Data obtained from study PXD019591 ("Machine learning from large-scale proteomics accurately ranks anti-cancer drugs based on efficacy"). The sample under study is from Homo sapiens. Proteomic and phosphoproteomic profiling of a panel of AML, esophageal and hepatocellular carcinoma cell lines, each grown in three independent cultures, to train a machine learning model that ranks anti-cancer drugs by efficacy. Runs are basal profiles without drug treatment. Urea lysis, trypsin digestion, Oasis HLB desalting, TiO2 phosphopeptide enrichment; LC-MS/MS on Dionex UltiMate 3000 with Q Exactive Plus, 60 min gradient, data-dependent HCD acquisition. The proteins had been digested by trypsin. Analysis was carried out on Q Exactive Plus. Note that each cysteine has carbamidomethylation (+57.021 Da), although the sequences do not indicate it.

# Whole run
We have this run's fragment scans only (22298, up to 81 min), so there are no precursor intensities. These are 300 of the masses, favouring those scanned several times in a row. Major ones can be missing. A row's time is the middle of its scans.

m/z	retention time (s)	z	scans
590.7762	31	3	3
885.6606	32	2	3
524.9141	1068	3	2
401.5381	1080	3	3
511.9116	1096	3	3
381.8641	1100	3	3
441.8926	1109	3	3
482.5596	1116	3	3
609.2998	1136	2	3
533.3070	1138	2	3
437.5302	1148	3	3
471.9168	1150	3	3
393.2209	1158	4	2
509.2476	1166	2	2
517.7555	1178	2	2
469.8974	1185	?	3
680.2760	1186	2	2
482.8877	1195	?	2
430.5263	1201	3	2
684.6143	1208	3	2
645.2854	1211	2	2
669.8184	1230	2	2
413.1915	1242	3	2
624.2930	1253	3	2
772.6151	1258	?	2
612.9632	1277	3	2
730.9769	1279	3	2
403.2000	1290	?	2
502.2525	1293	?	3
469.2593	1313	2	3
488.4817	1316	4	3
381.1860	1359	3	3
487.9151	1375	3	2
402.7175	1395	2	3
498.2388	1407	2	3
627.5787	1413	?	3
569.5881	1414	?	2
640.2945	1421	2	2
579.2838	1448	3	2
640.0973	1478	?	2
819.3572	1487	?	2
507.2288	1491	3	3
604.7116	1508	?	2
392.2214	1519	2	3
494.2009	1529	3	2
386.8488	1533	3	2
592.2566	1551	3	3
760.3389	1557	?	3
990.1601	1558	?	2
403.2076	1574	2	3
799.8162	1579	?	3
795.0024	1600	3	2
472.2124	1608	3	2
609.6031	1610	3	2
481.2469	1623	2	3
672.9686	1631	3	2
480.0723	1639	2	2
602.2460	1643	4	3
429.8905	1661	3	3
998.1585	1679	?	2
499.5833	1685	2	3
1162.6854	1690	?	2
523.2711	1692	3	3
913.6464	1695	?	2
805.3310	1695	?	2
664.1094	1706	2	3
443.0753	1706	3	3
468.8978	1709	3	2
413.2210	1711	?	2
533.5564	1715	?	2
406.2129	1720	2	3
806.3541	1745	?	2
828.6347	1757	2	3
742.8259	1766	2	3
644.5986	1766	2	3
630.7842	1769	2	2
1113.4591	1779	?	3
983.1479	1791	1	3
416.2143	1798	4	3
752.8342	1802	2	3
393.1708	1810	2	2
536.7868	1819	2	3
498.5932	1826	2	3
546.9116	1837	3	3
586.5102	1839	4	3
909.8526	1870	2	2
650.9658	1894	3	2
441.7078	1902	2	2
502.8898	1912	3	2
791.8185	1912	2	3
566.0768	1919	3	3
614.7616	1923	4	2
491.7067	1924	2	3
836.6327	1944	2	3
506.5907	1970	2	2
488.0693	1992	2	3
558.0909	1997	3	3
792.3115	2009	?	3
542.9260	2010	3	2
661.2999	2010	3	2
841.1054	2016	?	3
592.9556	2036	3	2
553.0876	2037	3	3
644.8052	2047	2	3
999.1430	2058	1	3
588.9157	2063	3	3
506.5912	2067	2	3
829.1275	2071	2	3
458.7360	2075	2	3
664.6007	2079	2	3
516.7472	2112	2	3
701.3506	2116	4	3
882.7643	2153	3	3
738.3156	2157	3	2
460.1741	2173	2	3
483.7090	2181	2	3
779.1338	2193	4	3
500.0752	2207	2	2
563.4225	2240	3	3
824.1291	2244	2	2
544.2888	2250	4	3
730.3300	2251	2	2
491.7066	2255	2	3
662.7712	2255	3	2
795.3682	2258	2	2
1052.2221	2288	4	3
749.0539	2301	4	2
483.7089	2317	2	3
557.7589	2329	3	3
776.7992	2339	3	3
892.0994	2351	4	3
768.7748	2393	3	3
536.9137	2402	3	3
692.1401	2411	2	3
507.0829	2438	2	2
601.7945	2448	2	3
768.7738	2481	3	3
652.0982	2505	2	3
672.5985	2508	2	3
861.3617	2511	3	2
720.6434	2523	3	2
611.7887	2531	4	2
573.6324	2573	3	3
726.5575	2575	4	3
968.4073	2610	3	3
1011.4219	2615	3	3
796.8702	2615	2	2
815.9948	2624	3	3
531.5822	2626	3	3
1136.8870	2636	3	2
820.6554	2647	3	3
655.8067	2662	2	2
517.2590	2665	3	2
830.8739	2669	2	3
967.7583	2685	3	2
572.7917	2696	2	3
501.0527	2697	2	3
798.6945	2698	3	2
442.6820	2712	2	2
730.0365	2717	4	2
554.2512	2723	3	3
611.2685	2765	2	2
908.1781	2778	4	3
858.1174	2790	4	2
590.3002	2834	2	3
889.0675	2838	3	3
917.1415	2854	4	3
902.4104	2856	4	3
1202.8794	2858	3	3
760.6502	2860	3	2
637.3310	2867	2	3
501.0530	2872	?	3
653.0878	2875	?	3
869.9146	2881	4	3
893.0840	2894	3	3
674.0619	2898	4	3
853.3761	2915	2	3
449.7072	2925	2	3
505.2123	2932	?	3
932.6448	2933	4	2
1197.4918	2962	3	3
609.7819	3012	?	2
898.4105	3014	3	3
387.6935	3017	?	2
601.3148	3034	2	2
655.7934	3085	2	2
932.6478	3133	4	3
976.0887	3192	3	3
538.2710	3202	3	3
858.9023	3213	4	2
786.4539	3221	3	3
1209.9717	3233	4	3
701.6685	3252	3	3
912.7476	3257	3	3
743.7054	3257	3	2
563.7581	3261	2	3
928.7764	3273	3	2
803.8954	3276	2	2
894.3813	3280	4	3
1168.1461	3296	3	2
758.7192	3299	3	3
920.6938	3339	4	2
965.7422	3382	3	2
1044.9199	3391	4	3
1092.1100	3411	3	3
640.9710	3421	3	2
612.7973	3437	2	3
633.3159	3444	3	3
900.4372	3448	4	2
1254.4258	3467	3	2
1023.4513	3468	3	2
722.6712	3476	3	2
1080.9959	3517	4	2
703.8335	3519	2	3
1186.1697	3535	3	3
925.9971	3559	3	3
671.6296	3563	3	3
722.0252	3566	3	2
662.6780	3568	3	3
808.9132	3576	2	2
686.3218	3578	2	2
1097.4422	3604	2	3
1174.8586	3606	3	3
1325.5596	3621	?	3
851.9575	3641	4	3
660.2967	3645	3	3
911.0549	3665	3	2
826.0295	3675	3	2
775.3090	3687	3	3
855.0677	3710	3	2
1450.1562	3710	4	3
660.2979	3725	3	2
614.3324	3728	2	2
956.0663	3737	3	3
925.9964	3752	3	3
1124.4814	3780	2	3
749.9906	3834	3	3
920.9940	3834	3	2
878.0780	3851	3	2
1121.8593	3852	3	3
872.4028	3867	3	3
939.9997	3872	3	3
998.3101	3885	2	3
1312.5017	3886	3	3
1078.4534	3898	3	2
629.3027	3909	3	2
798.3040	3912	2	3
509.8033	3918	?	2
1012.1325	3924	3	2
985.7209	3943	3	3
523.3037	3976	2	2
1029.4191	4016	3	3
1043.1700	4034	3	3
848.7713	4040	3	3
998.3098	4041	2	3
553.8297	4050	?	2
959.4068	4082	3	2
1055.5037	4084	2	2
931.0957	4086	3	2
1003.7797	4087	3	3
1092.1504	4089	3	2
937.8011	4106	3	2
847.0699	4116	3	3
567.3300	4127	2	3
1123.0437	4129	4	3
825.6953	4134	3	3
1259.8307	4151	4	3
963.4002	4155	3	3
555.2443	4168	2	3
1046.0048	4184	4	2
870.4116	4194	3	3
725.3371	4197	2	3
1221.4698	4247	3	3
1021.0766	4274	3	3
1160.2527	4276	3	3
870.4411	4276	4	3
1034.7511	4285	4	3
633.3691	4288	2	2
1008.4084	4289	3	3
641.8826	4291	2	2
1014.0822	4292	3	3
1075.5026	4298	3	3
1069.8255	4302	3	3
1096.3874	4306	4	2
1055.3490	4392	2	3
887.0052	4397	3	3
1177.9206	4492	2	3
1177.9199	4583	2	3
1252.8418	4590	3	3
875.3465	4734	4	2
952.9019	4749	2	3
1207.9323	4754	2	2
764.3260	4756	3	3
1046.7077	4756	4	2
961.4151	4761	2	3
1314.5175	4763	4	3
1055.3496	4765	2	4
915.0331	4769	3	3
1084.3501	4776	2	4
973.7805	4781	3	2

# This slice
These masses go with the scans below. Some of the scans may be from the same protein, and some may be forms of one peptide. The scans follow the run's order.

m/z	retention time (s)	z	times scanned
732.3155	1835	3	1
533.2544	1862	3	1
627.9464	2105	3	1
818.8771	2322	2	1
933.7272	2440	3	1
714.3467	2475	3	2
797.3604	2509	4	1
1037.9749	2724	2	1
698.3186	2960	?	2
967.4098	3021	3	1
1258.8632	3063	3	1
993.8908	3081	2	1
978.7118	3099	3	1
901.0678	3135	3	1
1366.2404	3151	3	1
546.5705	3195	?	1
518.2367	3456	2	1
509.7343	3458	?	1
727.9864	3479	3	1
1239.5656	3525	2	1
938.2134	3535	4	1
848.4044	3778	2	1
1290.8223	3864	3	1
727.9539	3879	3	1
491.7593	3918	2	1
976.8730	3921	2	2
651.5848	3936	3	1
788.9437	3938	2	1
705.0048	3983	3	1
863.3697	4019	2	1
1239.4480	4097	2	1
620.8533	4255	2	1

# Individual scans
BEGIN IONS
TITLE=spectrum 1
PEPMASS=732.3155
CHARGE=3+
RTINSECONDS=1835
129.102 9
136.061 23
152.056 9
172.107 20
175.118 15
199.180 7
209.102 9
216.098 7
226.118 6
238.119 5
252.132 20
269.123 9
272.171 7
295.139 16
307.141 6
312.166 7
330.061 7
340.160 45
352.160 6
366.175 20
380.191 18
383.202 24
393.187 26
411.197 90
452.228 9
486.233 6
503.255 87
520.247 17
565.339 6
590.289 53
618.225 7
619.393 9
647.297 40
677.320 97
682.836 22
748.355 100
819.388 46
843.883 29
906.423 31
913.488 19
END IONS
What it could be:
* GGPGAAPGGAS(ph)PASSSSAASSPSSGR: 45%
* GGPGAAPGGASPAS(ph)SSSAASSPSSGR: 15%
* GGPGAAPGGASPASS(ph)SSAASSPSSGR: 15%
* GGPGAAPGGASPASSS(ph)SAASSPSSGR: 10%
Source protein: Krueppel-like factor 16 (KLF16, Q9BXK1)
Fragment annotation (top candidate): 748.355 -> y8, 677.320 -> y7, 411.197 -> b6, 503.255 -> y5, 590.289 -> y6, 819.388 -> y9, 340.160 -> b5, 906.423 -> y10, 843.883 -> y20-H3PO4++, 393.187 -> b6-H2O, 383.202 -> a6, 252.132 -> y5++, 175.118 -> y1, 269.123 -> b4, 312.166 -> a5, 486.233 -> y5-NH3, 226.118 -> internal PGA

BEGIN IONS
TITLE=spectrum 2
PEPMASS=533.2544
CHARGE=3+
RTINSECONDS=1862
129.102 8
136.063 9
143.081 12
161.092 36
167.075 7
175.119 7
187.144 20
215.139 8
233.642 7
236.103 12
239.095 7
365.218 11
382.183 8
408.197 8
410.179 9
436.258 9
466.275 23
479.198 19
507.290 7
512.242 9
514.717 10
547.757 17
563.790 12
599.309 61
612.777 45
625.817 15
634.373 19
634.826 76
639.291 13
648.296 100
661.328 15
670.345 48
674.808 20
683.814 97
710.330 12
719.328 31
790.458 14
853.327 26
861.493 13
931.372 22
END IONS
What it could be:
* GSQHS(ph)PTRPPVAAAAA: 95%
Source protein: Glucocorticoid-induced transcript 1 protein (GLCCI1, Q86VQ1)
Fragment annotation: 648.296 -> b12++, 683.814 -> b13++, 634.826 -> b13-H3PO4++, 599.309 -> b12-H3PO4++, 670.345 -> b14-H3PO4++, 612.777 -> b11++, 161.092 -> y2, 719.328 -> b14++, 931.372 -> b8, 674.808 -> b13-H2O++, 479.198 -> b5-H3PO4, 639.291 -> b12-H2O++, 710.330 -> b14-H2O++, 143.081 -> y2-H2O, 563.790 -> b11-H3PO4++, 365.218 -> internal PPVA, 514.717 -> b9++, 410.179 -> b4, 382.183 -> a4, 507.290 -> internal PPVAAA

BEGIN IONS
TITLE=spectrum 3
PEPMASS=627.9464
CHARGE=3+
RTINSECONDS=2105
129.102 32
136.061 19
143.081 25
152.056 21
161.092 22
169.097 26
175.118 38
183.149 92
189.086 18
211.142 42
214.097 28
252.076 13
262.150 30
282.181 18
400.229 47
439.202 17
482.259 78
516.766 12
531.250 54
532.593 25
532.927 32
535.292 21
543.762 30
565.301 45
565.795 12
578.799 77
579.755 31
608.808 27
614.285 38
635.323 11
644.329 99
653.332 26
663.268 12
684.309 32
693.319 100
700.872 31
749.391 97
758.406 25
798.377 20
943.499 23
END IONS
What it could be:
* STPLASPS(ph)PSPGRS(ph)PQR: 85%
* STPLASPS(ph)PS(ph)PGRSPQR: 5%
Source protein: Protein ELYS (AHCTF1, Q8WYP5)
Fragment annotation (top candidate): 693.319 -> y13-H3PO4++, 482.259 -> y9-H3PO4++, 531.250 -> y9++, 400.229 -> y3, 614.285 -> y11-H3PO4++, 175.118 -> y1, 161.092 -> a2, 798.377 -> y15-H3PO4++, 282.181 -> internal PLA, 189.086 -> b2, 439.202 -> y7++, 663.268 -> y11++

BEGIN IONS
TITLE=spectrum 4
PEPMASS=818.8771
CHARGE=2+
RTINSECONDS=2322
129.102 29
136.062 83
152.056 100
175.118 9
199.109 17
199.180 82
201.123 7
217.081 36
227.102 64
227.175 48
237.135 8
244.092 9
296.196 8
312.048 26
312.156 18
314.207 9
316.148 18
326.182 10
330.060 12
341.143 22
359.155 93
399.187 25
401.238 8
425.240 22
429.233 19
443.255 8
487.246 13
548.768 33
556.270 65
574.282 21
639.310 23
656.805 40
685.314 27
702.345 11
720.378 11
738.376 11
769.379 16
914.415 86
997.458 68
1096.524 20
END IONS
What it could be:
* ILSEVT(ph)PDQSKPEN: 99%
Source protein: Protein Mis18-beta (OIP5, O43482)
Fragment annotation: 359.155 -> y3, 914.415 -> y8, 199.180 -> a2, 997.458 -> y9-H3PO4, 556.270 -> y5-H2O, 227.102 -> internal PE, 227.175 -> b2, 656.805 -> y12-H3PO4++, 217.081 -> internal SE, 548.768 -> y10-H3PO4++, 685.314 -> y6-NH3, 425.240 -> b4-H2O, 341.143 -> y3-H2O, 574.282 -> y5, 1096.524 -> y10-H3PO4, 429.233 -> internal LSEV, 316.148 -> internal SEV, 199.109 -> internal PE-CO, 487.246 -> y4, 702.345 -> y6, 244.092 -> y2-H2O, 314.207 -> b3, 296.196 -> b3-H2O, 443.255 -> b4, 201.123 -> internal LS

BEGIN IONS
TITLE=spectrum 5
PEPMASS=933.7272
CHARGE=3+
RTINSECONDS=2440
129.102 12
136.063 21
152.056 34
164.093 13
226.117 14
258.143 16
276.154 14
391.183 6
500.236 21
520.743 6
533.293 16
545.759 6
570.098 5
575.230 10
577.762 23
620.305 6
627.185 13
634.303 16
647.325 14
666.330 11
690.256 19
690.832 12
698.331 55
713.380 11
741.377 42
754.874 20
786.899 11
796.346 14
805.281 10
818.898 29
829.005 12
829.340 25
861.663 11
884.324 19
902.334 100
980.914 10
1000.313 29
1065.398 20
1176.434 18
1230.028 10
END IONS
What it could be:
* AGIPQHHPPM(ox)AQNLQYPDDS(ph)DDEK: 90%
Source protein: Nectin-1 (NECTIN1, Q15223)
Fragment annotation: 902.334 -> y8-H3PO4, 698.331 -> b13++, 741.377 -> b7, 1000.313 -> y8, 818.898 -> b15++, 500.236 -> internal PQHH, 1065.398 -> y9-H3PO4, 754.874 -> b14++, 690.256 -> y6-H3PO4, 258.143 -> y2-H2O, 226.117 -> internal PQ, 276.154 -> y2, 129.102 -> y1-H2O, 713.380 -> a7, 575.230 -> y5-H3PO4, 805.281 -> y7-H3PO4, 980.914 -> y17-H3PO4++, 391.183 -> y3

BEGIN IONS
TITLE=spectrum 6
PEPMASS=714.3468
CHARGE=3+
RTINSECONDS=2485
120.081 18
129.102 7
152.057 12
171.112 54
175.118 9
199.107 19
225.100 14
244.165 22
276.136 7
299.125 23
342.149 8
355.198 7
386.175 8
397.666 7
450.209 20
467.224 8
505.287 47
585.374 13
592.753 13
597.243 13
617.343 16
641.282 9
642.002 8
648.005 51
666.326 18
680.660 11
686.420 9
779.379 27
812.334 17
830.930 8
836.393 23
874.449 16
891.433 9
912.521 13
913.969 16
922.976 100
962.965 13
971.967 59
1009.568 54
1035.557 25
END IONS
What it could be:
* TPPSTT(ph)VGSHSPPETPVLTR: 40%
* TPPST(ph)TVGSHSPPETPVLTR: 20%
* TPPSTTVGS(ph)HSPPETPVLTR: 15%
* TPPSTTVGSHS(ph)PPETPVLTR: 10%
Source protein: MYND-type zinc finger-containing chromatin reader ZMYND8 (ZMYND8, Q9ULU4)
Fragment annotation (top candidate): 922.976 -> y18-H3PO4++, 971.967 -> y18++, 171.112 -> a2, 1009.568 -> y9, 505.287 -> y9++, 199.107 -> b2, 617.343 -> y11++, 874.449 -> y17-H3PO4++, 225.100 -> internal SH, 962.965 -> y18-H2O++, 912.521 -> y8, 585.374 -> y5, 686.420 -> y6, 175.118 -> y1, 830.930 -> y16-H3PO4++

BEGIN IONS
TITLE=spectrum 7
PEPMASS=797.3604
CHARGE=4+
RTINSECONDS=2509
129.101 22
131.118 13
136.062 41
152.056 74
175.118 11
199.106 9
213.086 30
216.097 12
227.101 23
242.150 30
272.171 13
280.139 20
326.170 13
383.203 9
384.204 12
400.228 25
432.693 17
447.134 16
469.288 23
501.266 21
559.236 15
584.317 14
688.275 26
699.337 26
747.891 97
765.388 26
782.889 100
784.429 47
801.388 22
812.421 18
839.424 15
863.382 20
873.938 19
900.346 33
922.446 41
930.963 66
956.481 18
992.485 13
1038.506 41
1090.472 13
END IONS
What it could be:
* IQDSDEPDLSQNS(ph)ITGEHSQLLDDGHKK: 85%
Source protein: a variant or close relative of Solute carrier family 12 member 6 (SLC12A6, Q9UHW9)
Fragment annotation: 782.889 -> y14++, 930.963 -> y17-H3PO4++, 1038.506 -> y19-H3PO4++, 900.346 -> b8, 242.150 -> b2, 699.337 -> y6, 688.275 -> b6, 469.288 -> y4, 129.101 -> y1-H2O, 873.938 -> y16-H3PO4++, 812.421 -> y7, 447.134 -> internal DSDE, 839.424 -> y15++, 559.236 -> b5, 584.317 -> y5, 326.170 -> internal PDL

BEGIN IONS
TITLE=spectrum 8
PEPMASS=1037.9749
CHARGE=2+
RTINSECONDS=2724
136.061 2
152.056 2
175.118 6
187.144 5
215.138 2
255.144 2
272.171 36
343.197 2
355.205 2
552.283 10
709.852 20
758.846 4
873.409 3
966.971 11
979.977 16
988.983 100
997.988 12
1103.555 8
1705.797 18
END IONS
What it could be:
* TLQTDSIDSFETQRT(ph)PR: 80%
* TLQTDSIDS(ph)FETQRTPR: 5%
Source protein: Retinoblastoma-associated protein (RB1, P06400)
Fragment annotation (top candidate): 988.983 -> precursor-H3PO4++, 272.171 -> y2, 709.852 -> y12-H3PO4++, 1705.797 -> b15-H3PO4, 552.283 -> y9-H3PO4++, 1103.555 -> y9-H3PO4, 175.118 -> y1, 187.144 -> a2, 758.846 -> y12++, 343.197 -> b3, 215.138 -> b2, 355.205 -> y3-H3PO4, 255.144 -> y2-NH3

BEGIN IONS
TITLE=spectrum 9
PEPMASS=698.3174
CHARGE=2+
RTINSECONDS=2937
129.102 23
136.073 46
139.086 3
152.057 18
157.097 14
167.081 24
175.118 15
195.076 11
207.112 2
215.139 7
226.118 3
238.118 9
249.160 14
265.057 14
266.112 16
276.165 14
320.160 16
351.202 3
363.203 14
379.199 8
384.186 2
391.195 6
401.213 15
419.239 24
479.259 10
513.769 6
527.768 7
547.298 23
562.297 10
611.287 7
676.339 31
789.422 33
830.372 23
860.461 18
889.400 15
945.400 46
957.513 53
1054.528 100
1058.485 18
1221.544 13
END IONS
What it could be:
* SSPS(ph)PALEQPFR: 99%
Source protein: Synergin gamma (SYNRG, Q9UMZ2)
Fragment annotation: 957.513 -> y8, 789.422 -> y6, 676.339 -> y5, 419.239 -> y3, 547.298 -> y4, 860.461 -> y7, 175.118 -> y1, 479.259 -> y8++, 562.297 -> y10-H3PO4++, 611.287 -> y10++, 513.769 -> y9-H3PO4++

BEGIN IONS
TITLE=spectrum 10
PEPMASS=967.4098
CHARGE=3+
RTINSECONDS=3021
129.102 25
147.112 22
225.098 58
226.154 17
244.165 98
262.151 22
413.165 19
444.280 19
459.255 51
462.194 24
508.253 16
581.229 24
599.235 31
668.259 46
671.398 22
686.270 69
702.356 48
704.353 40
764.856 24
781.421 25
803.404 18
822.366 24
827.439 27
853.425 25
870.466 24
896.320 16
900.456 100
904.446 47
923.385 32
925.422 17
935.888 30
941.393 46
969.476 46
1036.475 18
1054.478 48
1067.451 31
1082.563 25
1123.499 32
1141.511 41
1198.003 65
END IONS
What it could be:
* SHSESASPSALSSS(ph)PNNLS(ph)PTGWSQPK: 85%
* SHSESASPSALSS(ph)SPNNLS(ph)PTGWSQPK: 10%
Source protein: RAF proto-oncogene serine/threonine-protein kinase (RAF1, P04049)
Fragment annotation (top candidate): 900.456 -> y8, 244.165 -> y2, 686.270 -> b7, 225.098 -> b2, 459.255 -> y4, 702.356 -> y6, 1054.478 -> b11, 941.393 -> b10, 668.259 -> b7-H2O, 969.476 -> y9-H3PO4, 1141.511 -> b12, 704.353 -> y13-H3PO4++, 923.385 -> b10-H2O, 1123.499 -> b12-H2O, 1067.451 -> y9, 599.235 -> b6, 129.102 -> y1-H2O, 1082.563 -> y10-H3PO4, 581.229 -> b6-H2O, 462.194 -> b10-H2O++, 147.112 -> y1, 1036.475 -> b11-H2O, 803.404 -> y7, 226.154 -> y2-H2O

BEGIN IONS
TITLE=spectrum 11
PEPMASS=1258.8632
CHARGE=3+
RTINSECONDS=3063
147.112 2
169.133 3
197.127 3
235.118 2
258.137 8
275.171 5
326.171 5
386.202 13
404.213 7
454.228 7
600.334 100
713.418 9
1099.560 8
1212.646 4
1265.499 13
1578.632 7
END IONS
What it could be:
* NGFPHPEPDCNPSEAASEES(ph)NSEIEQEIPVEQK: 30%
* NGFPHPEPDCNPSEAAS(ph)EESNSEIEQEIPVEQK: 25%
* NGFPHPEPDCNPSEAASEESNS(ph)EIEQEIPVEQK: 25%
* NGFPHPEPDCNPS(ph)EAASEESNSEIEQEIPVEQK: 5%
Source protein: Nucleolar RNA helicase 2 (DDX21, Q9NR30)
Fragment annotation (top candidate): 600.334 -> y5, 386.202 -> y3-H2O, 1265.499 -> b11, 713.418 -> y6, 1099.560 -> y9, 454.228 -> internal PVEQ, 1578.632 -> b14, 404.213 -> y3, 275.171 -> y2, 326.171 -> internal PVE, 1212.646 -> y10, 197.127 -> internal PV, 169.133 -> internal PV-CO, 147.112 -> y1, 235.118 -> internal PH

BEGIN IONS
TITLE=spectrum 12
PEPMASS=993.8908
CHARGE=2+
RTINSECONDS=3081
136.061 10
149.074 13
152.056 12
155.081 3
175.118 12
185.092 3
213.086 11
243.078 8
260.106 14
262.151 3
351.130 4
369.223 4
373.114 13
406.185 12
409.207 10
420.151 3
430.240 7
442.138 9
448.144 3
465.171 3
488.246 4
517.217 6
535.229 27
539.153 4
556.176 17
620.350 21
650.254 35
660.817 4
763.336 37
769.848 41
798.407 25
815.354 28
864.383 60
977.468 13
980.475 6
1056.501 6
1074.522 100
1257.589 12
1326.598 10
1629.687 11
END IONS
What it could be:
* MQPDCS(ph)NPLTLDECAR: 99%
Source protein: Tuftelin-interacting protein 11 (TFIP11, Q9UBB9)
Fragment annotation: 1074.522 -> y9, 864.383 -> y7, 763.336 -> y6, 650.254 -> y5, 815.354 -> y14-H3PO4++, 535.229 -> y4, 260.106 -> b2, 977.468 -> y8, 373.114 -> internal PDC, 406.185 -> y3, 175.118 -> y1, 1257.589 -> y11-H3PO4, 213.086 -> internal PD, 1629.687 -> y14-H3PO4, 243.078 -> b2-NH3, 517.217 -> y4-H2O, 1056.501 -> y9-H2O, 185.092 -> internal PD-CO

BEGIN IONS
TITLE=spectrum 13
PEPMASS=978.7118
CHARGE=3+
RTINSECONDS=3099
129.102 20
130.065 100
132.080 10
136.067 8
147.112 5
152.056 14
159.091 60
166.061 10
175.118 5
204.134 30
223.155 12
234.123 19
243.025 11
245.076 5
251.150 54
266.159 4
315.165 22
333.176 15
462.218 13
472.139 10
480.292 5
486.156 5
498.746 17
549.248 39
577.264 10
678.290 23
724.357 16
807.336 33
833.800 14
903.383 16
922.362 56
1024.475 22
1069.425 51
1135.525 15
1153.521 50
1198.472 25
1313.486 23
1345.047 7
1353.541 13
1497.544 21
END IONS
What it could be:
* LHKTEDGGWEWS(ph)DDEFDEESEEGK: 99%
Source protein: Serine/threonine-protein kinase OSR1 (OXSR1, O95747)
Fragment annotation: 159.091 -> imm W, 922.362 -> y8, 251.150 -> b2, 1069.425 -> y9, 1153.521 -> b10, 549.248 -> y5, 807.336 -> y7, 204.134 -> y2, 1198.472 -> y10, 1313.486 -> y11, 678.290 -> y6, 315.165 -> y3-H2O, 1024.475 -> b9, 1497.544 -> y13-H3PO4, 129.102 -> y1-H2O, 724.357 -> b6, 333.176 -> y3, 1135.525 -> b10-H2O, 462.218 -> y4, 223.155 -> a2, 577.264 -> b10++, 147.112 -> y1, 245.076 -> internal ED, 480.292 -> b4, 266.159 -> internal HK

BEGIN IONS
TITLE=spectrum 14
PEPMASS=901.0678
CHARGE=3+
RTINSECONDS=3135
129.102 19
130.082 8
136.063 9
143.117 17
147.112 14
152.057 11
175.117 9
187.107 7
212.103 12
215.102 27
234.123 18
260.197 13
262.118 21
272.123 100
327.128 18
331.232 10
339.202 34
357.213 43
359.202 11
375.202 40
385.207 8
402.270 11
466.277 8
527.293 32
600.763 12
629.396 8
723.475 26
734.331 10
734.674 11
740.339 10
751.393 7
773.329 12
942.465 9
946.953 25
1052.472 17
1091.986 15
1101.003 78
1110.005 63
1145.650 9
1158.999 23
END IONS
What it could be:
* VDGIPNDSS(ph)DSEMEDKTTANLAALK: 25%
* VDGIPNDS(ph)SDSEMEDKTTANLAALK: 25%
* VDGIPNDSSDS(ph)EMEDKTTANLAALK: 25%
* VDGIPNDSSDSEMEDKT(ph)TANLAALK: 5%
Source protein: 3'-5' RNA helicase YTHDC2 (YTHDC2, Q9H6S0)
Fragment annotation (top candidate): 272.123 -> b3, 1110.005 -> y21-H3PO4++, 357.213 -> a4, 215.102 -> b2, 946.953 -> y18-H3PO4++, 1158.999 -> y21++, 129.102 -> y1-H2O, 327.128 -> internal PND, 147.112 -> y1, 260.197 -> y2, 402.270 -> y4, 331.232 -> y3, 1145.650 -> y11, 385.207 -> b4, 629.396 -> y6, 187.107 -> a2

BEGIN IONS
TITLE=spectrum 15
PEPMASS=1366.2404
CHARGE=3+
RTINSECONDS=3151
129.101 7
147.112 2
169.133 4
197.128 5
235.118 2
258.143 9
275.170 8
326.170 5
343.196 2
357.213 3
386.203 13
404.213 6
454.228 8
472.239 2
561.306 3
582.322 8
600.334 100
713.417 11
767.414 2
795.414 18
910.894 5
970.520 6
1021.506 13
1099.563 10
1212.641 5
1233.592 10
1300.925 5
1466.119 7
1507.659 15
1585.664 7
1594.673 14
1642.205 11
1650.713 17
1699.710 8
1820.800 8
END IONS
What it could be:
* LKN(deam)GFPHPEPDCNPS(ph)EAAS(ph)EESNSEIEQEIPVEQK: 90%
Source protein: Nucleolar RNA helicase 2 (DDX21, Q9NR30)
Fragment annotation: 600.334 -> y5, 795.414 -> b7, 1507.659 -> b13, 386.203 -> y3-H2O, 1021.506 -> b9, 713.417 -> y6, 1233.592 -> b11, 1099.563 -> y9, 258.143 -> y2-NH3, 454.228 -> internal PVEQ, 275.170 -> y2, 582.322 -> y5-H2O, 129.101 -> y1-H2O, 404.213 -> y3, 970.520 -> y8, 1212.641 -> y10, 197.128 -> internal PV, 326.170 -> internal PVE, 169.133 -> internal PV-CO, 357.213 -> b3, 561.306 -> b5, 767.414 -> a7, 147.112 -> y1, 235.118 -> internal PH

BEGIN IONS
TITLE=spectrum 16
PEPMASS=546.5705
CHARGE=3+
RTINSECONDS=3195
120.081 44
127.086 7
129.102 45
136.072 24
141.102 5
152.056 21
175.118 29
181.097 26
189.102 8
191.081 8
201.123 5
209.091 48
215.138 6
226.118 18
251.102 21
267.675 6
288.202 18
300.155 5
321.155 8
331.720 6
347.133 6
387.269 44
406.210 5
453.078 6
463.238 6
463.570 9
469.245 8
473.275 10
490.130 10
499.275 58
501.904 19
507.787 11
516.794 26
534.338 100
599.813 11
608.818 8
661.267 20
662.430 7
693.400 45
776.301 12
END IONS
What it could be:
* QPS(ph)DSS(ph)VDKFVLR: 85%
* QPS(ph)DS(ph)SVDKFVLR: 10%
Source protein: Huntingtin (HTT, P42858)
Fragment annotation (top candidate): 534.338 -> y4, 209.091 -> b2-NH3, 120.081 -> imm F, 387.269 -> y3, 175.118 -> y1, 516.794 -> y9-H3PO4++, 226.118 -> b2, 288.202 -> y2, 490.130 -> b4-H2O, 473.275 -> y8-H3PO4++, 662.430 -> y5, 331.720 -> y5++, 267.675 -> y4++

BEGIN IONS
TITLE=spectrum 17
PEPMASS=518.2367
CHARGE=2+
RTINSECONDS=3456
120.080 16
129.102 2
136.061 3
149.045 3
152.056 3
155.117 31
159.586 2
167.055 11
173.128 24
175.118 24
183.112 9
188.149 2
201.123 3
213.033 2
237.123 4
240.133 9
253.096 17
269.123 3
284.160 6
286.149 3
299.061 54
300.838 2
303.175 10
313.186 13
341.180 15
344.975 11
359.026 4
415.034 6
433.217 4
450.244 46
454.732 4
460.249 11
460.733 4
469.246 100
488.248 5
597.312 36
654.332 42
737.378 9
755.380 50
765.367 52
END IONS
What it could be:
* S(ph)ITGFFQR: 99%
Source protein: DNA polymerase delta subunit 3 (POLD3, Q15054)
Fragment annotation: 469.246 -> precursor-H3PO4++, 755.380 -> y6, 450.244 -> y3, 654.332 -> y5, 597.312 -> y4, 175.118 -> y1, 253.096 -> a2, 120.080 -> imm F, 341.180 -> b4-H3PO4, 303.175 -> y2, 183.112 -> b2-H3PO4, 284.160 -> b3-H3PO4, 488.248 -> b5-H3PO4, 433.217 -> y3-NH3, 286.149 -> y2-NH3

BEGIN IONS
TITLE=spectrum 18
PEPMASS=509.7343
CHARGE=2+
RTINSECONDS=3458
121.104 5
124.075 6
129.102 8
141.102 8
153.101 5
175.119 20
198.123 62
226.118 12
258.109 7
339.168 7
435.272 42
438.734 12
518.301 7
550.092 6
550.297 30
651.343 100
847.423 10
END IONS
What it could be:
* TS(ph)VTDFLR: 60%
* T(ph)SVTDFLR: 40%
Source protein: pre-rRNA 2'-O-ribose RNA methyltransferase FTSJ3 (FTSJ3, Q8IY81)
Fragment annotation (top candidate): 651.343 -> y5, 435.272 -> y3, 550.297 -> y4, 175.119 -> y1

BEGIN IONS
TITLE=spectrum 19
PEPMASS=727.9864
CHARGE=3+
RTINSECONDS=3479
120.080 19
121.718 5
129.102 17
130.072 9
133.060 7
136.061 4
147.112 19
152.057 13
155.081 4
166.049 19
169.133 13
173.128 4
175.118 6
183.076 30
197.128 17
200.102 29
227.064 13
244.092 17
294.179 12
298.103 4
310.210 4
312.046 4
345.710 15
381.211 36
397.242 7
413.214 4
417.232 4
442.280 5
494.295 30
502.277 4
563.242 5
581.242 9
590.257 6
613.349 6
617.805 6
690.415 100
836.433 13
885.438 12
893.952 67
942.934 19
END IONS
What it could be:
* AQDT(ph)ISRGSDDS(ph)VPVISFK: 20%
* AQDTISRGS(ph)DDS(ph)VPVISFK: 20%
* AQDTIS(ph)RGSDDS(ph)VPVISFK: 15%
* AQDT(ph)ISRGS(ph)DDSVPVISFK: 15%
Source protein: Ribosomal protein S6 kinase delta-1 (RPS6KC1, Q96S38), if the peptide is right
Fragment annotation (top candidate): 690.415 -> y6, 381.211 -> y3, 494.295 -> y4, 183.076 -> b2-NH3, 200.102 -> b2, 147.112 -> y1, 120.080 -> imm F, 942.934 -> y17-H3PO4++, 197.128 -> internal VP, 244.092 -> internal QD, 129.102 -> y1-H2O, 345.710 -> y6++, 169.133 -> internal VP-CO, 294.179 -> y2, 397.242 -> internal PVIS, 298.103 -> b3-NH3, 310.210 -> internal PVI

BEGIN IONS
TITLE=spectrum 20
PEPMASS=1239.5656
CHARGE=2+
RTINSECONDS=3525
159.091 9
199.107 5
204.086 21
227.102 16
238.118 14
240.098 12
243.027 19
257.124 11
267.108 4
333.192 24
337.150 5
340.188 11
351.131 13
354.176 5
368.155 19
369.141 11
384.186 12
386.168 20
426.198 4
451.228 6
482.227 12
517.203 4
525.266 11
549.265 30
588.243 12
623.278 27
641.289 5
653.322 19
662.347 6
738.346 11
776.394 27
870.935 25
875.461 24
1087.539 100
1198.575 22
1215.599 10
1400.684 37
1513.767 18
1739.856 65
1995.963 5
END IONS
What it could be:
* QSST(ph)PSAPELGQQPDVNISEWK: 60%
* QSS(ph)TPSAPELGQQPDVNISEWK: 20%
* QSSTPS(ph)APELGQQPDVNISEWK: 10%
* QS(ph)STPSAPELGQQPDVNISEWK: 10%
Source protein: Isoform 2 of Phosphorylase b kinase regulatory subunit beta (PHKB, Q93100-2) (or a close relative)
Fragment annotation (top candidate): 1087.539 -> y9, 1739.856 -> y15, 1400.684 -> y12, 549.265 -> y4, 776.394 -> y6, 333.192 -> y2, 875.461 -> y7, 1198.575 -> y10-NH3, 386.168 -> b4-H3PO4, 653.322 -> internal PELGQQ, 1513.767 -> y13, 227.102 -> internal PE, 482.227 -> internal PSAPE, 340.188 -> internal PEL, 738.346 -> b8-H3PO4, 257.124 -> internal QQ, 525.266 -> internal PELGQ, 1215.599 -> y10, 159.091 -> imm W, 662.347 -> y5, 199.107 -> internal PE-CO, 641.289 -> b7-H3PO4, 354.176 -> internal QQP, 426.198 -> internal PDVN

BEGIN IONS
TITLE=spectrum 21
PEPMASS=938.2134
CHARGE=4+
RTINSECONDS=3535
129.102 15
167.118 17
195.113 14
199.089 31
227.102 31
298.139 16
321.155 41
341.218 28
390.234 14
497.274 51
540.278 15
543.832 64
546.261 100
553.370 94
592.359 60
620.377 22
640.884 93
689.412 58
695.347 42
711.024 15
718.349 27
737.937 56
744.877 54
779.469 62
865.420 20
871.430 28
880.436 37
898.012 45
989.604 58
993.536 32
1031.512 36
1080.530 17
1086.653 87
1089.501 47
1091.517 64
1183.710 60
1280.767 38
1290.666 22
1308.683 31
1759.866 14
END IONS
What it could be:
* KPSKYPLCSADAAVSTT(ph)PPGS(ph)PPPPPPLPEPPVLK: 60%
* KPSKYPLCSADAAVS(ph)TTPPGS(ph)PPPPPPLPEPPVLK: 20%
* KPSKYPLCSADAAVST(ph)TPPGS(ph)PPPPPPLPEPPVLK: 10%
Source protein: Death-inducer obliterator 1 (DIDO1, Q9BTC0)
Fragment annotation (top candidate): 553.370 -> y5, 640.884 -> y12++, 1086.653 -> y10, 543.832 -> y10++, 779.469 -> y7, 1183.710 -> y11, 592.359 -> y11++, 689.412 -> y13++, 989.604 -> y9, 737.937 -> y14++, 744.877 -> b14++, 1089.501 -> b21-H3PO4++, 898.012 -> y18-H3PO4++, 695.347 -> b13++, 1280.767 -> y12, 880.436 -> b17-H3PO4++, 227.102 -> internal PE, 167.118 -> internal PP-CO, 129.102 -> y1-H2O, 390.234 -> y7++, 195.113 -> internal PP, 1759.866 -> b17-H3PO4

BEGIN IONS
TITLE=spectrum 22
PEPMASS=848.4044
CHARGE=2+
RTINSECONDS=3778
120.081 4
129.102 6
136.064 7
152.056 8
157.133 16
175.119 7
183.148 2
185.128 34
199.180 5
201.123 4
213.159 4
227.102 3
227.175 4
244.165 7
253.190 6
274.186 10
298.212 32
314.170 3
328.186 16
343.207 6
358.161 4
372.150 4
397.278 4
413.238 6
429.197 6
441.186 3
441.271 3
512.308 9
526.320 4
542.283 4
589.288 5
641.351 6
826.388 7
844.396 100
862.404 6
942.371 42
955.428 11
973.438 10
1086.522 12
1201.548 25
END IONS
What it could be:
* AILVDLEPGTMDS(ph)VR: 99%
Source protein: Tubulin beta chain (TUBB, P07437) (or a close relative)
Fragment annotation: 844.396 -> y8-H3PO4, 942.371 -> y8, 185.128 -> b2, 298.212 -> b3, 1201.548 -> y11-H3PO4, 157.133 -> a2, 328.186 -> internal LVD, 1086.522 -> y10-H3PO4, 274.186 -> y2, 973.438 -> y9-H3PO4, 512.308 -> b5, 175.119 -> y1, 343.207 -> y3-H3PO4, 199.180 -> internal IL-CO, 227.175 -> internal IL, 397.278 -> b4, 213.159 -> internal LV, 358.161 -> internal DLE, 441.186 -> y3, 227.102 -> internal EP, 441.271 -> internal ILVD

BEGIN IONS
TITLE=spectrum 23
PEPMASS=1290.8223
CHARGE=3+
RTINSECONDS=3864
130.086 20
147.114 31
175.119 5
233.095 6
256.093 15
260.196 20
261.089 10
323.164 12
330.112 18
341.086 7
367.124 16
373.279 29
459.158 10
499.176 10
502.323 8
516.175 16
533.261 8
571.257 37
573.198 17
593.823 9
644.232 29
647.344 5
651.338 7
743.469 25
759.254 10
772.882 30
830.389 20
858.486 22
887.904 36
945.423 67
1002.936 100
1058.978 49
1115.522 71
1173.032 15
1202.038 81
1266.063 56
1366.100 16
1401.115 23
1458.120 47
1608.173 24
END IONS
What it could be:
* MES(ph)EGGADDS(ph)AEEGDLLDDDDNEDRGDDQLELIK: 99%
Source protein: Heterogeneous nuclear ribonucleoproteins C1/C2 (HNRNPC, P07910)
Fragment annotation: 1002.936 -> y17++, 1202.038 -> y21++, 945.423 -> y16++, 887.904 -> y15++, 147.114 -> y1, 772.882 -> y13++, 373.279 -> y3, 644.232 -> b7-H3PO4, 743.469 -> y6, 1401.115 -> y25-H3PO4++, 858.486 -> y7, 830.389 -> y14++, 130.086 -> y1-NH3, 260.196 -> y2, 330.112 -> b3-H3PO4, 573.198 -> b6-H3PO4, 516.175 -> b5-H3PO4, 459.158 -> b4-H3PO4, 759.254 -> b8-H3PO4, 261.089 -> b2, 593.823 -> y10++, 502.323 -> y4, 651.338 -> y11++, 233.095 -> a2

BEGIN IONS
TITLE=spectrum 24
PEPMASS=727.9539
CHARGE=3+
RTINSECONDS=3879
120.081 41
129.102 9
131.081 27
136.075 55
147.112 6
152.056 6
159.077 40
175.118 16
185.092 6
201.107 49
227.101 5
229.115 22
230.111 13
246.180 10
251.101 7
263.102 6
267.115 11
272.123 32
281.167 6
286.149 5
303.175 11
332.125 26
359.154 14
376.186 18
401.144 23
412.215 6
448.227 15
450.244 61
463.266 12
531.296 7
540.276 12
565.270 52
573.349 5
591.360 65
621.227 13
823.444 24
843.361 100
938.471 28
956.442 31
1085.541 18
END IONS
What it could be:
* SAAEMYGSS(ph)FDLDYDFQR: 55%
* SAAEMYGS(ph)SFDLDYDFQR: 25%
* SAAEMY(ph)GSSFDLDYDFQR: 20%
Source protein: a variant or close relative of Heterogeneous nuclear ribonucleoproteins C1/C2 (HNRNPC, P07910)
Fragment annotation (top candidate): 843.361 -> y6, 450.244 -> y3, 136.075 -> imm Y, 565.270 -> y4, 120.081 -> imm F, 159.077 -> b2, 272.123 -> internal AAE, 956.442 -> y7, 131.081 -> a2, 332.125 -> internal AEM, 376.186 -> internal FDL, 175.118 -> y1, 359.154 -> b4, 230.111 -> b3, 303.175 -> y2, 263.102 -> internal FD, 286.149 -> y2-NH3

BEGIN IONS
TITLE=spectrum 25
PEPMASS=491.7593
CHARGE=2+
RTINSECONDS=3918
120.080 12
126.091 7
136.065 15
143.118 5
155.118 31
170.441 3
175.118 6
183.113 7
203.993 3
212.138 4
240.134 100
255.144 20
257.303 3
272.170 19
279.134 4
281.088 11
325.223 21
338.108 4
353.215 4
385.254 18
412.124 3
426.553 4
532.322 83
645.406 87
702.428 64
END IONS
What it could be:
* S(ph)LGIFLPR: 99%
Source protein: Outer kinetochore KNL1 complex subunit KNL1 (KNL1, Q8NG31)
Fragment annotation: 240.134 -> b3-H3PO4, 645.406 -> y5, 532.322 -> y4, 702.428 -> y6, 255.144 -> y2-NH3, 272.170 -> y2, 385.254 -> y3, 120.080 -> imm F, 281.088 -> b2, 183.113 -> b2-H3PO4, 175.118 -> y1, 338.108 -> b3, 353.215 -> b4-H3PO4

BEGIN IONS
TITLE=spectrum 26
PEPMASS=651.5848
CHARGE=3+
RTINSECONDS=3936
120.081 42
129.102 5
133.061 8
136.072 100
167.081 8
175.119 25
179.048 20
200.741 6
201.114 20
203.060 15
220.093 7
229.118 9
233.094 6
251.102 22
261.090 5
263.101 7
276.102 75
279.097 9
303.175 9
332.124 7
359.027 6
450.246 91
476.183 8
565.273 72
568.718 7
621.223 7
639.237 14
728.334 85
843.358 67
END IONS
What it could be:
* EMYGS(ph)SFDLDYDFQR: 40%
* EMYGSS(ph)FDLDYDFQR: 40%
* EMY(ph)GSSFDLDYDFQR: 15%
Source protein: a variant or close relative of Heterogeneous nuclear ribonucleoproteins C1/C2 (HNRNPC, P07910)
Fragment annotation (top candidate): 450.246 -> y3, 728.334 -> y5, 565.273 -> y4, 843.358 -> y6, 120.081 -> imm F, 175.119 -> y1, 251.102 -> internal DY-CO, 279.097 -> internal DY, 229.118 -> internal DL, 303.175 -> y2, 263.101 -> internal FD, 233.094 -> a2, 261.090 -> b2

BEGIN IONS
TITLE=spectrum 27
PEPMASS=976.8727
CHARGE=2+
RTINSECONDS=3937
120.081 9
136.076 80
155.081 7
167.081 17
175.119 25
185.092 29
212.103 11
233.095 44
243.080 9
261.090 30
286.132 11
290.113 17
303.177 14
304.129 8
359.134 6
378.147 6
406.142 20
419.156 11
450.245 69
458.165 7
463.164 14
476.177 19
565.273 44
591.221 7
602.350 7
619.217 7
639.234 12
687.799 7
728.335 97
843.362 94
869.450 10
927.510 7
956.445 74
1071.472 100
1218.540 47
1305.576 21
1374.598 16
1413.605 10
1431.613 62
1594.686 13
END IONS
What it could be:
* EMYGS(ph)SFDLDYDFQR: 95%
Source protein: a variant or close relative of Heterogeneous nuclear ribonucleoproteins C1/C2 (HNRNPC, P07910)
Fragment annotation: 1071.472 -> y8, 728.335 -> y5, 843.362 -> y6, 136.076 -> imm Y, 956.445 -> y7, 450.245 -> y3, 1431.613 -> y12-H3PO4, 1218.540 -> y9, 565.273 -> y4, 233.095 -> a2, 261.090 -> b2, 175.119 -> y1, 1305.576 -> y10, 406.142 -> b3-H2O, 1374.598 -> y11-H3PO4, 303.177 -> y2, 463.164 -> b4-H2O, 1594.686 -> y13-H3PO4, 243.080 -> b2-H2O, 120.081 -> imm F, 687.799 -> y11-H3PO4++

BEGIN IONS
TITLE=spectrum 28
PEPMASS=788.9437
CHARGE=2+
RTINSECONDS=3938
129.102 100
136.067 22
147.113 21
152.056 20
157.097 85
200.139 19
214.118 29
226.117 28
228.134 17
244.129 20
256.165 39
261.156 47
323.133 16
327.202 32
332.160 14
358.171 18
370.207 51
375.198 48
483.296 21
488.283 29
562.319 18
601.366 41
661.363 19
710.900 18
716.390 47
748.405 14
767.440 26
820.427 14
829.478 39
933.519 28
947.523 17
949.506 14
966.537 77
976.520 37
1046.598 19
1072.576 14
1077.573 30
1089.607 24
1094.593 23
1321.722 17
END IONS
What it could be:
* (carb)-LVNLQHLDLLNNK: 90%
Source protein: Leucine-rich repeat-containing protein 59 (LRRC59, Q96AG4)
Fragment annotation: 129.102 -> a1, 157.097 -> b1, 966.537 -> y8, 370.207 -> b3, 375.198 -> y3, 261.156 -> y2, 716.390 -> y6, 601.366 -> y5, 829.478 -> y7, 256.165 -> b2, 976.520 -> b8, 327.202 -> internal VNL, 1077.573 -> y9-NH3, 488.283 -> y4, 214.118 -> internal VN, 1089.607 -> b9, 1094.593 -> y9, 147.113 -> y1, 483.296 -> b4, 244.129 -> y2-NH3, 200.139 -> internal NL-CO, 661.363 -> y11++, 710.900 -> y12++, 358.171 -> y3-NH3, 1321.722 -> y11, 228.134 -> internal NL, 748.405 -> b6, 1072.576 -> b9-NH3, 949.506 -> y8-NH3

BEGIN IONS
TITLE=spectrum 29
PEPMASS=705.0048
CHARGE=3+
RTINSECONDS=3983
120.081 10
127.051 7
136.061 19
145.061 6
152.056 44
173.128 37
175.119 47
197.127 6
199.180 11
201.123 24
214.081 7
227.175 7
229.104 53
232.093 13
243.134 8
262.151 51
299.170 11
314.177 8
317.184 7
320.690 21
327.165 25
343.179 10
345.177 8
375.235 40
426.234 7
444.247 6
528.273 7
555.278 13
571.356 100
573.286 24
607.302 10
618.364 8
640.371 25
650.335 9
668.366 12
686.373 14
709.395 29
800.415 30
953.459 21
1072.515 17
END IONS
What it could be:
* SGSIVELIAGGGSSCS(ph)PVLSR: 99%
Source protein: Huntingtin (HTT, P42858)
Fragment annotation: 571.356 -> y5, 262.151 -> y2, 175.119 -> y1, 375.235 -> y3, 173.128 -> internal SI-CO, 800.415 -> y7-H3PO4, 327.165 -> b4-H2O, 201.123 -> internal SI, 573.286 -> b6, 320.690 -> y6-H3PO4++, 686.373 -> b7, 232.093 -> b3, 555.278 -> b6-H2O, 668.366 -> b7-H2O, 299.170 -> internal IAGG, 199.180 -> internal LI-CO, 243.134 -> internal EL, 345.177 -> b4, 227.175 -> internal LI, 426.234 -> b5-H2O, 317.184 -> a4, 127.051 -> b2-H2O, 214.081 -> b3-H2O, 145.061 -> b2, 444.247 -> b5, 197.127 -> internal PV

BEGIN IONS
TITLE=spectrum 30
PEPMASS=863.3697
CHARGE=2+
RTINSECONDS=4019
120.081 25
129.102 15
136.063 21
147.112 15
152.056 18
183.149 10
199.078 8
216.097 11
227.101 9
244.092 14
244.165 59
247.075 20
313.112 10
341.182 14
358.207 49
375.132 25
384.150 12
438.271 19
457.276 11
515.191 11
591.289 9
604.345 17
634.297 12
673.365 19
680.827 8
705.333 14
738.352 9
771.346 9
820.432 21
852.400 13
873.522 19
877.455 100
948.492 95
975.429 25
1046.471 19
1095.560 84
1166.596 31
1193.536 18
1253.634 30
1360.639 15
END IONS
What it could be:
* MDQSAFAGFS(ph)FVNPK: 99%
Source protein: Protein kinase C delta type (PRKCD, Q05655)
Fragment annotation: 877.455 -> y8-H3PO4, 948.492 -> y9-H3PO4, 1095.560 -> y10-H3PO4, 244.165 -> y2, 358.207 -> y3, 1166.596 -> y11-H3PO4, 1253.634 -> y12-H3PO4, 975.429 -> y8, 375.132 -> b3, 120.081 -> imm F, 820.432 -> y7-H3PO4, 247.075 -> b2, 1046.471 -> y9, 673.365 -> y6-H3PO4, 1193.536 -> y10, 604.345 -> y5, 129.102 -> y1-H2O, 147.112 -> y1, 244.092 -> internal DQ, 341.182 -> y3-NH3, 515.191 -> b5-H2O, 457.276 -> y4, 216.097 -> internal QS, 771.346 -> y6

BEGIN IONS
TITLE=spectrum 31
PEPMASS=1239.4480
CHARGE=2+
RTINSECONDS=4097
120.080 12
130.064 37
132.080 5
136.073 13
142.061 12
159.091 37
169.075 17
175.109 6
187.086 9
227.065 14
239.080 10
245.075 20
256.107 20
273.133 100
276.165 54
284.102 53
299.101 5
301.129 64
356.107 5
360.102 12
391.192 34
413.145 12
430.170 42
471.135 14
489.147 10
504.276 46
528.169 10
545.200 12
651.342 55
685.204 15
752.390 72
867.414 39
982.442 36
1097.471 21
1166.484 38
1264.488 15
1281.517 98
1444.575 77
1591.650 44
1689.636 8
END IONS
What it could be:
* NWEDEDFYDS(ph)DDDTFLDRT: 99%
Source protein: Kanadaptin (SLC4A1AP, Q9BWU0)
Fragment annotation: 273.133 -> a2, 1281.517 -> y11-H3PO4, 1444.575 -> y12-H3PO4, 752.390 -> y6, 301.129 -> b2, 651.342 -> y5, 276.165 -> y2, 284.102 -> b2-NH3, 504.276 -> y4, 1591.650 -> y13-H3PO4, 430.170 -> b3, 867.414 -> y7, 1166.484 -> y10-H3PO4, 159.091 -> imm W, 982.442 -> y8, 391.192 -> y3, 1097.471 -> y9, 245.075 -> internal ED, 227.065 -> internal ED-H2O, 136.073 -> imm Y, 413.145 -> b3-NH3, 545.200 -> b4, 360.102 -> internal DED, 120.080 -> imm F, 528.169 -> b4-NH3, 489.147 -> internal EDED, 1689.636 -> y13

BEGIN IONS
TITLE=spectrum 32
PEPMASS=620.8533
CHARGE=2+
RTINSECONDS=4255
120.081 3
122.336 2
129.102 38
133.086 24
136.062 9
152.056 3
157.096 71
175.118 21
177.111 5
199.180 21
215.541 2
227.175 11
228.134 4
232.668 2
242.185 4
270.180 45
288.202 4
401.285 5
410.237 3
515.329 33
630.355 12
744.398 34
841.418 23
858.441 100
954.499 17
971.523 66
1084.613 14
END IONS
What it could be: not identified

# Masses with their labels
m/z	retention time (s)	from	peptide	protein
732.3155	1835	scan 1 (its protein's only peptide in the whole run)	GGPGAAPGGAS(ph)PASSSSAASSPSSGR (site uncertain)	KLF16 (rests on one peptide)
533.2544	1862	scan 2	GSQHS(ph)PTRPPVAAAAA	GLCCI1
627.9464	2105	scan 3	STPLASPS(ph)PSPGRS(ph)PQR (site uncertain)	AHCTF1
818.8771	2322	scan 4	ILSEVT(ph)PDQSKPEN	OIP5
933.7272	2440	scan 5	AGIPQHHPPM(ox)AQNLQYPDDS(ph)DDEK	NECTIN1
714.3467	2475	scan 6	TPPSTT(ph)VGSHSPPETPVLTR (site uncertain)	ZMYND8
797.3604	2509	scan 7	IQDSDEPDLSQNS(ph)ITGEHSQLLDDGHKK	a variant or close relative of SLC12A6
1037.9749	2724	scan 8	TLQTDSIDSFETQRT(ph)PR (site uncertain)	RB1
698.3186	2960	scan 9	SSPS(ph)PALEQPFR	SYNRG
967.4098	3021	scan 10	SHSESASPSALSSS(ph)PNNLS(ph)PTGWSQPK (site uncertain)	RAF1
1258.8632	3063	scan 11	NGFPHPEPDCNPSEAASEES(ph)NSEIEQEIPVEQK (site uncertain)	DDX21
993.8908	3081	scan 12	MQPDCS(ph)NPLTLDECAR	TFIP11
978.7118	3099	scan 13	LHKTEDGGWEWS(ph)DDEFDEESEEGK	OXSR1
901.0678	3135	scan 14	VDGIPNDSS(ph)DSEMEDKTTANLAALK (site uncertain)	YTHDC2
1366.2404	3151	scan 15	LKN(deam)GFPHPEPDCNPS(ph)EAAS(ph)EESNSEIEQEIPVEQK	DDX21
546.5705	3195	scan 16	QPS(ph)DSS(ph)VDKFVLR (site uncertain)	HTT
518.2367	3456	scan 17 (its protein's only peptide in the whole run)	S(ph)ITGFFQR	POLD3 (rests on one peptide)
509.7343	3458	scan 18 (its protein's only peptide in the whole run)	TS(ph)VTDFLR (site uncertain)	FTSJ3 (rests on one peptide)
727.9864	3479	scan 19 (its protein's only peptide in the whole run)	AQDT(ph)ISRGSDDS(ph)VPVISFK (only a guess)	RPS6KC1, if the peptide is right (rests on one peptide)
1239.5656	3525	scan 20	QSST(ph)PSAPELGQQPDVNISEWK (site uncertain)	PHKB (or a close relative)
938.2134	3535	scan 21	KPSKYPLCSADAAVSTT(ph)PPGS(ph)PPPPPPLPEPPVLK (site uncertain)	DIDO1
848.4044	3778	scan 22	AILVDLEPGTMDS(ph)VR	TUBB (or a close relative)
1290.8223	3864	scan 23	MES(ph)EGGADDS(ph)AEEGDLLDDDDNEDRGDDQLELIK	HNRNPC
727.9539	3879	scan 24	SAAEMYGSS(ph)FDLDYDFQR (site uncertain)	a variant or close relative of HNRNPC
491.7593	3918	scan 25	S(ph)LGIFLPR	KNL1
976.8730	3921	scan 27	EMYGS(ph)SFDLDYDFQR	a variant or close relative of HNRNPC
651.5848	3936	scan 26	EMYGS(ph)SFDLDYDFQR (site uncertain)	a variant or close relative of HNRNPC
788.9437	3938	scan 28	(carb)-LVNLQHLDLLNNK	LRRC59
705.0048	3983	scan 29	SGSIVELIAGGGSSCS(ph)PVLSR	HTT
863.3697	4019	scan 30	MDQSAFAGFS(ph)FVNPK	PRKCD
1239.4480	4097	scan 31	NWEDEDFYDS(ph)DDDTFLDRT	SLC4A1AP
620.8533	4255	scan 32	not assigned	-

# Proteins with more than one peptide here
- Scans 11 and 15: 2 peptides of Nucleolar RNA helicase 2 (DDX21, Q9NR30). These scans cover residues 150-184 of its 783 residues.
- Scans 16 and 29: 2 peptides of Huntingtin (HTT, P42858). These scans cover residues 417-437 and 638-650 of its 3142 residues.
- Scans 23, 24, 26 and 27: 3 peptides of Heterogeneous nuclear ribonucleoproteins C1/C2 (HNRNPC, P07910) or of its close relatives.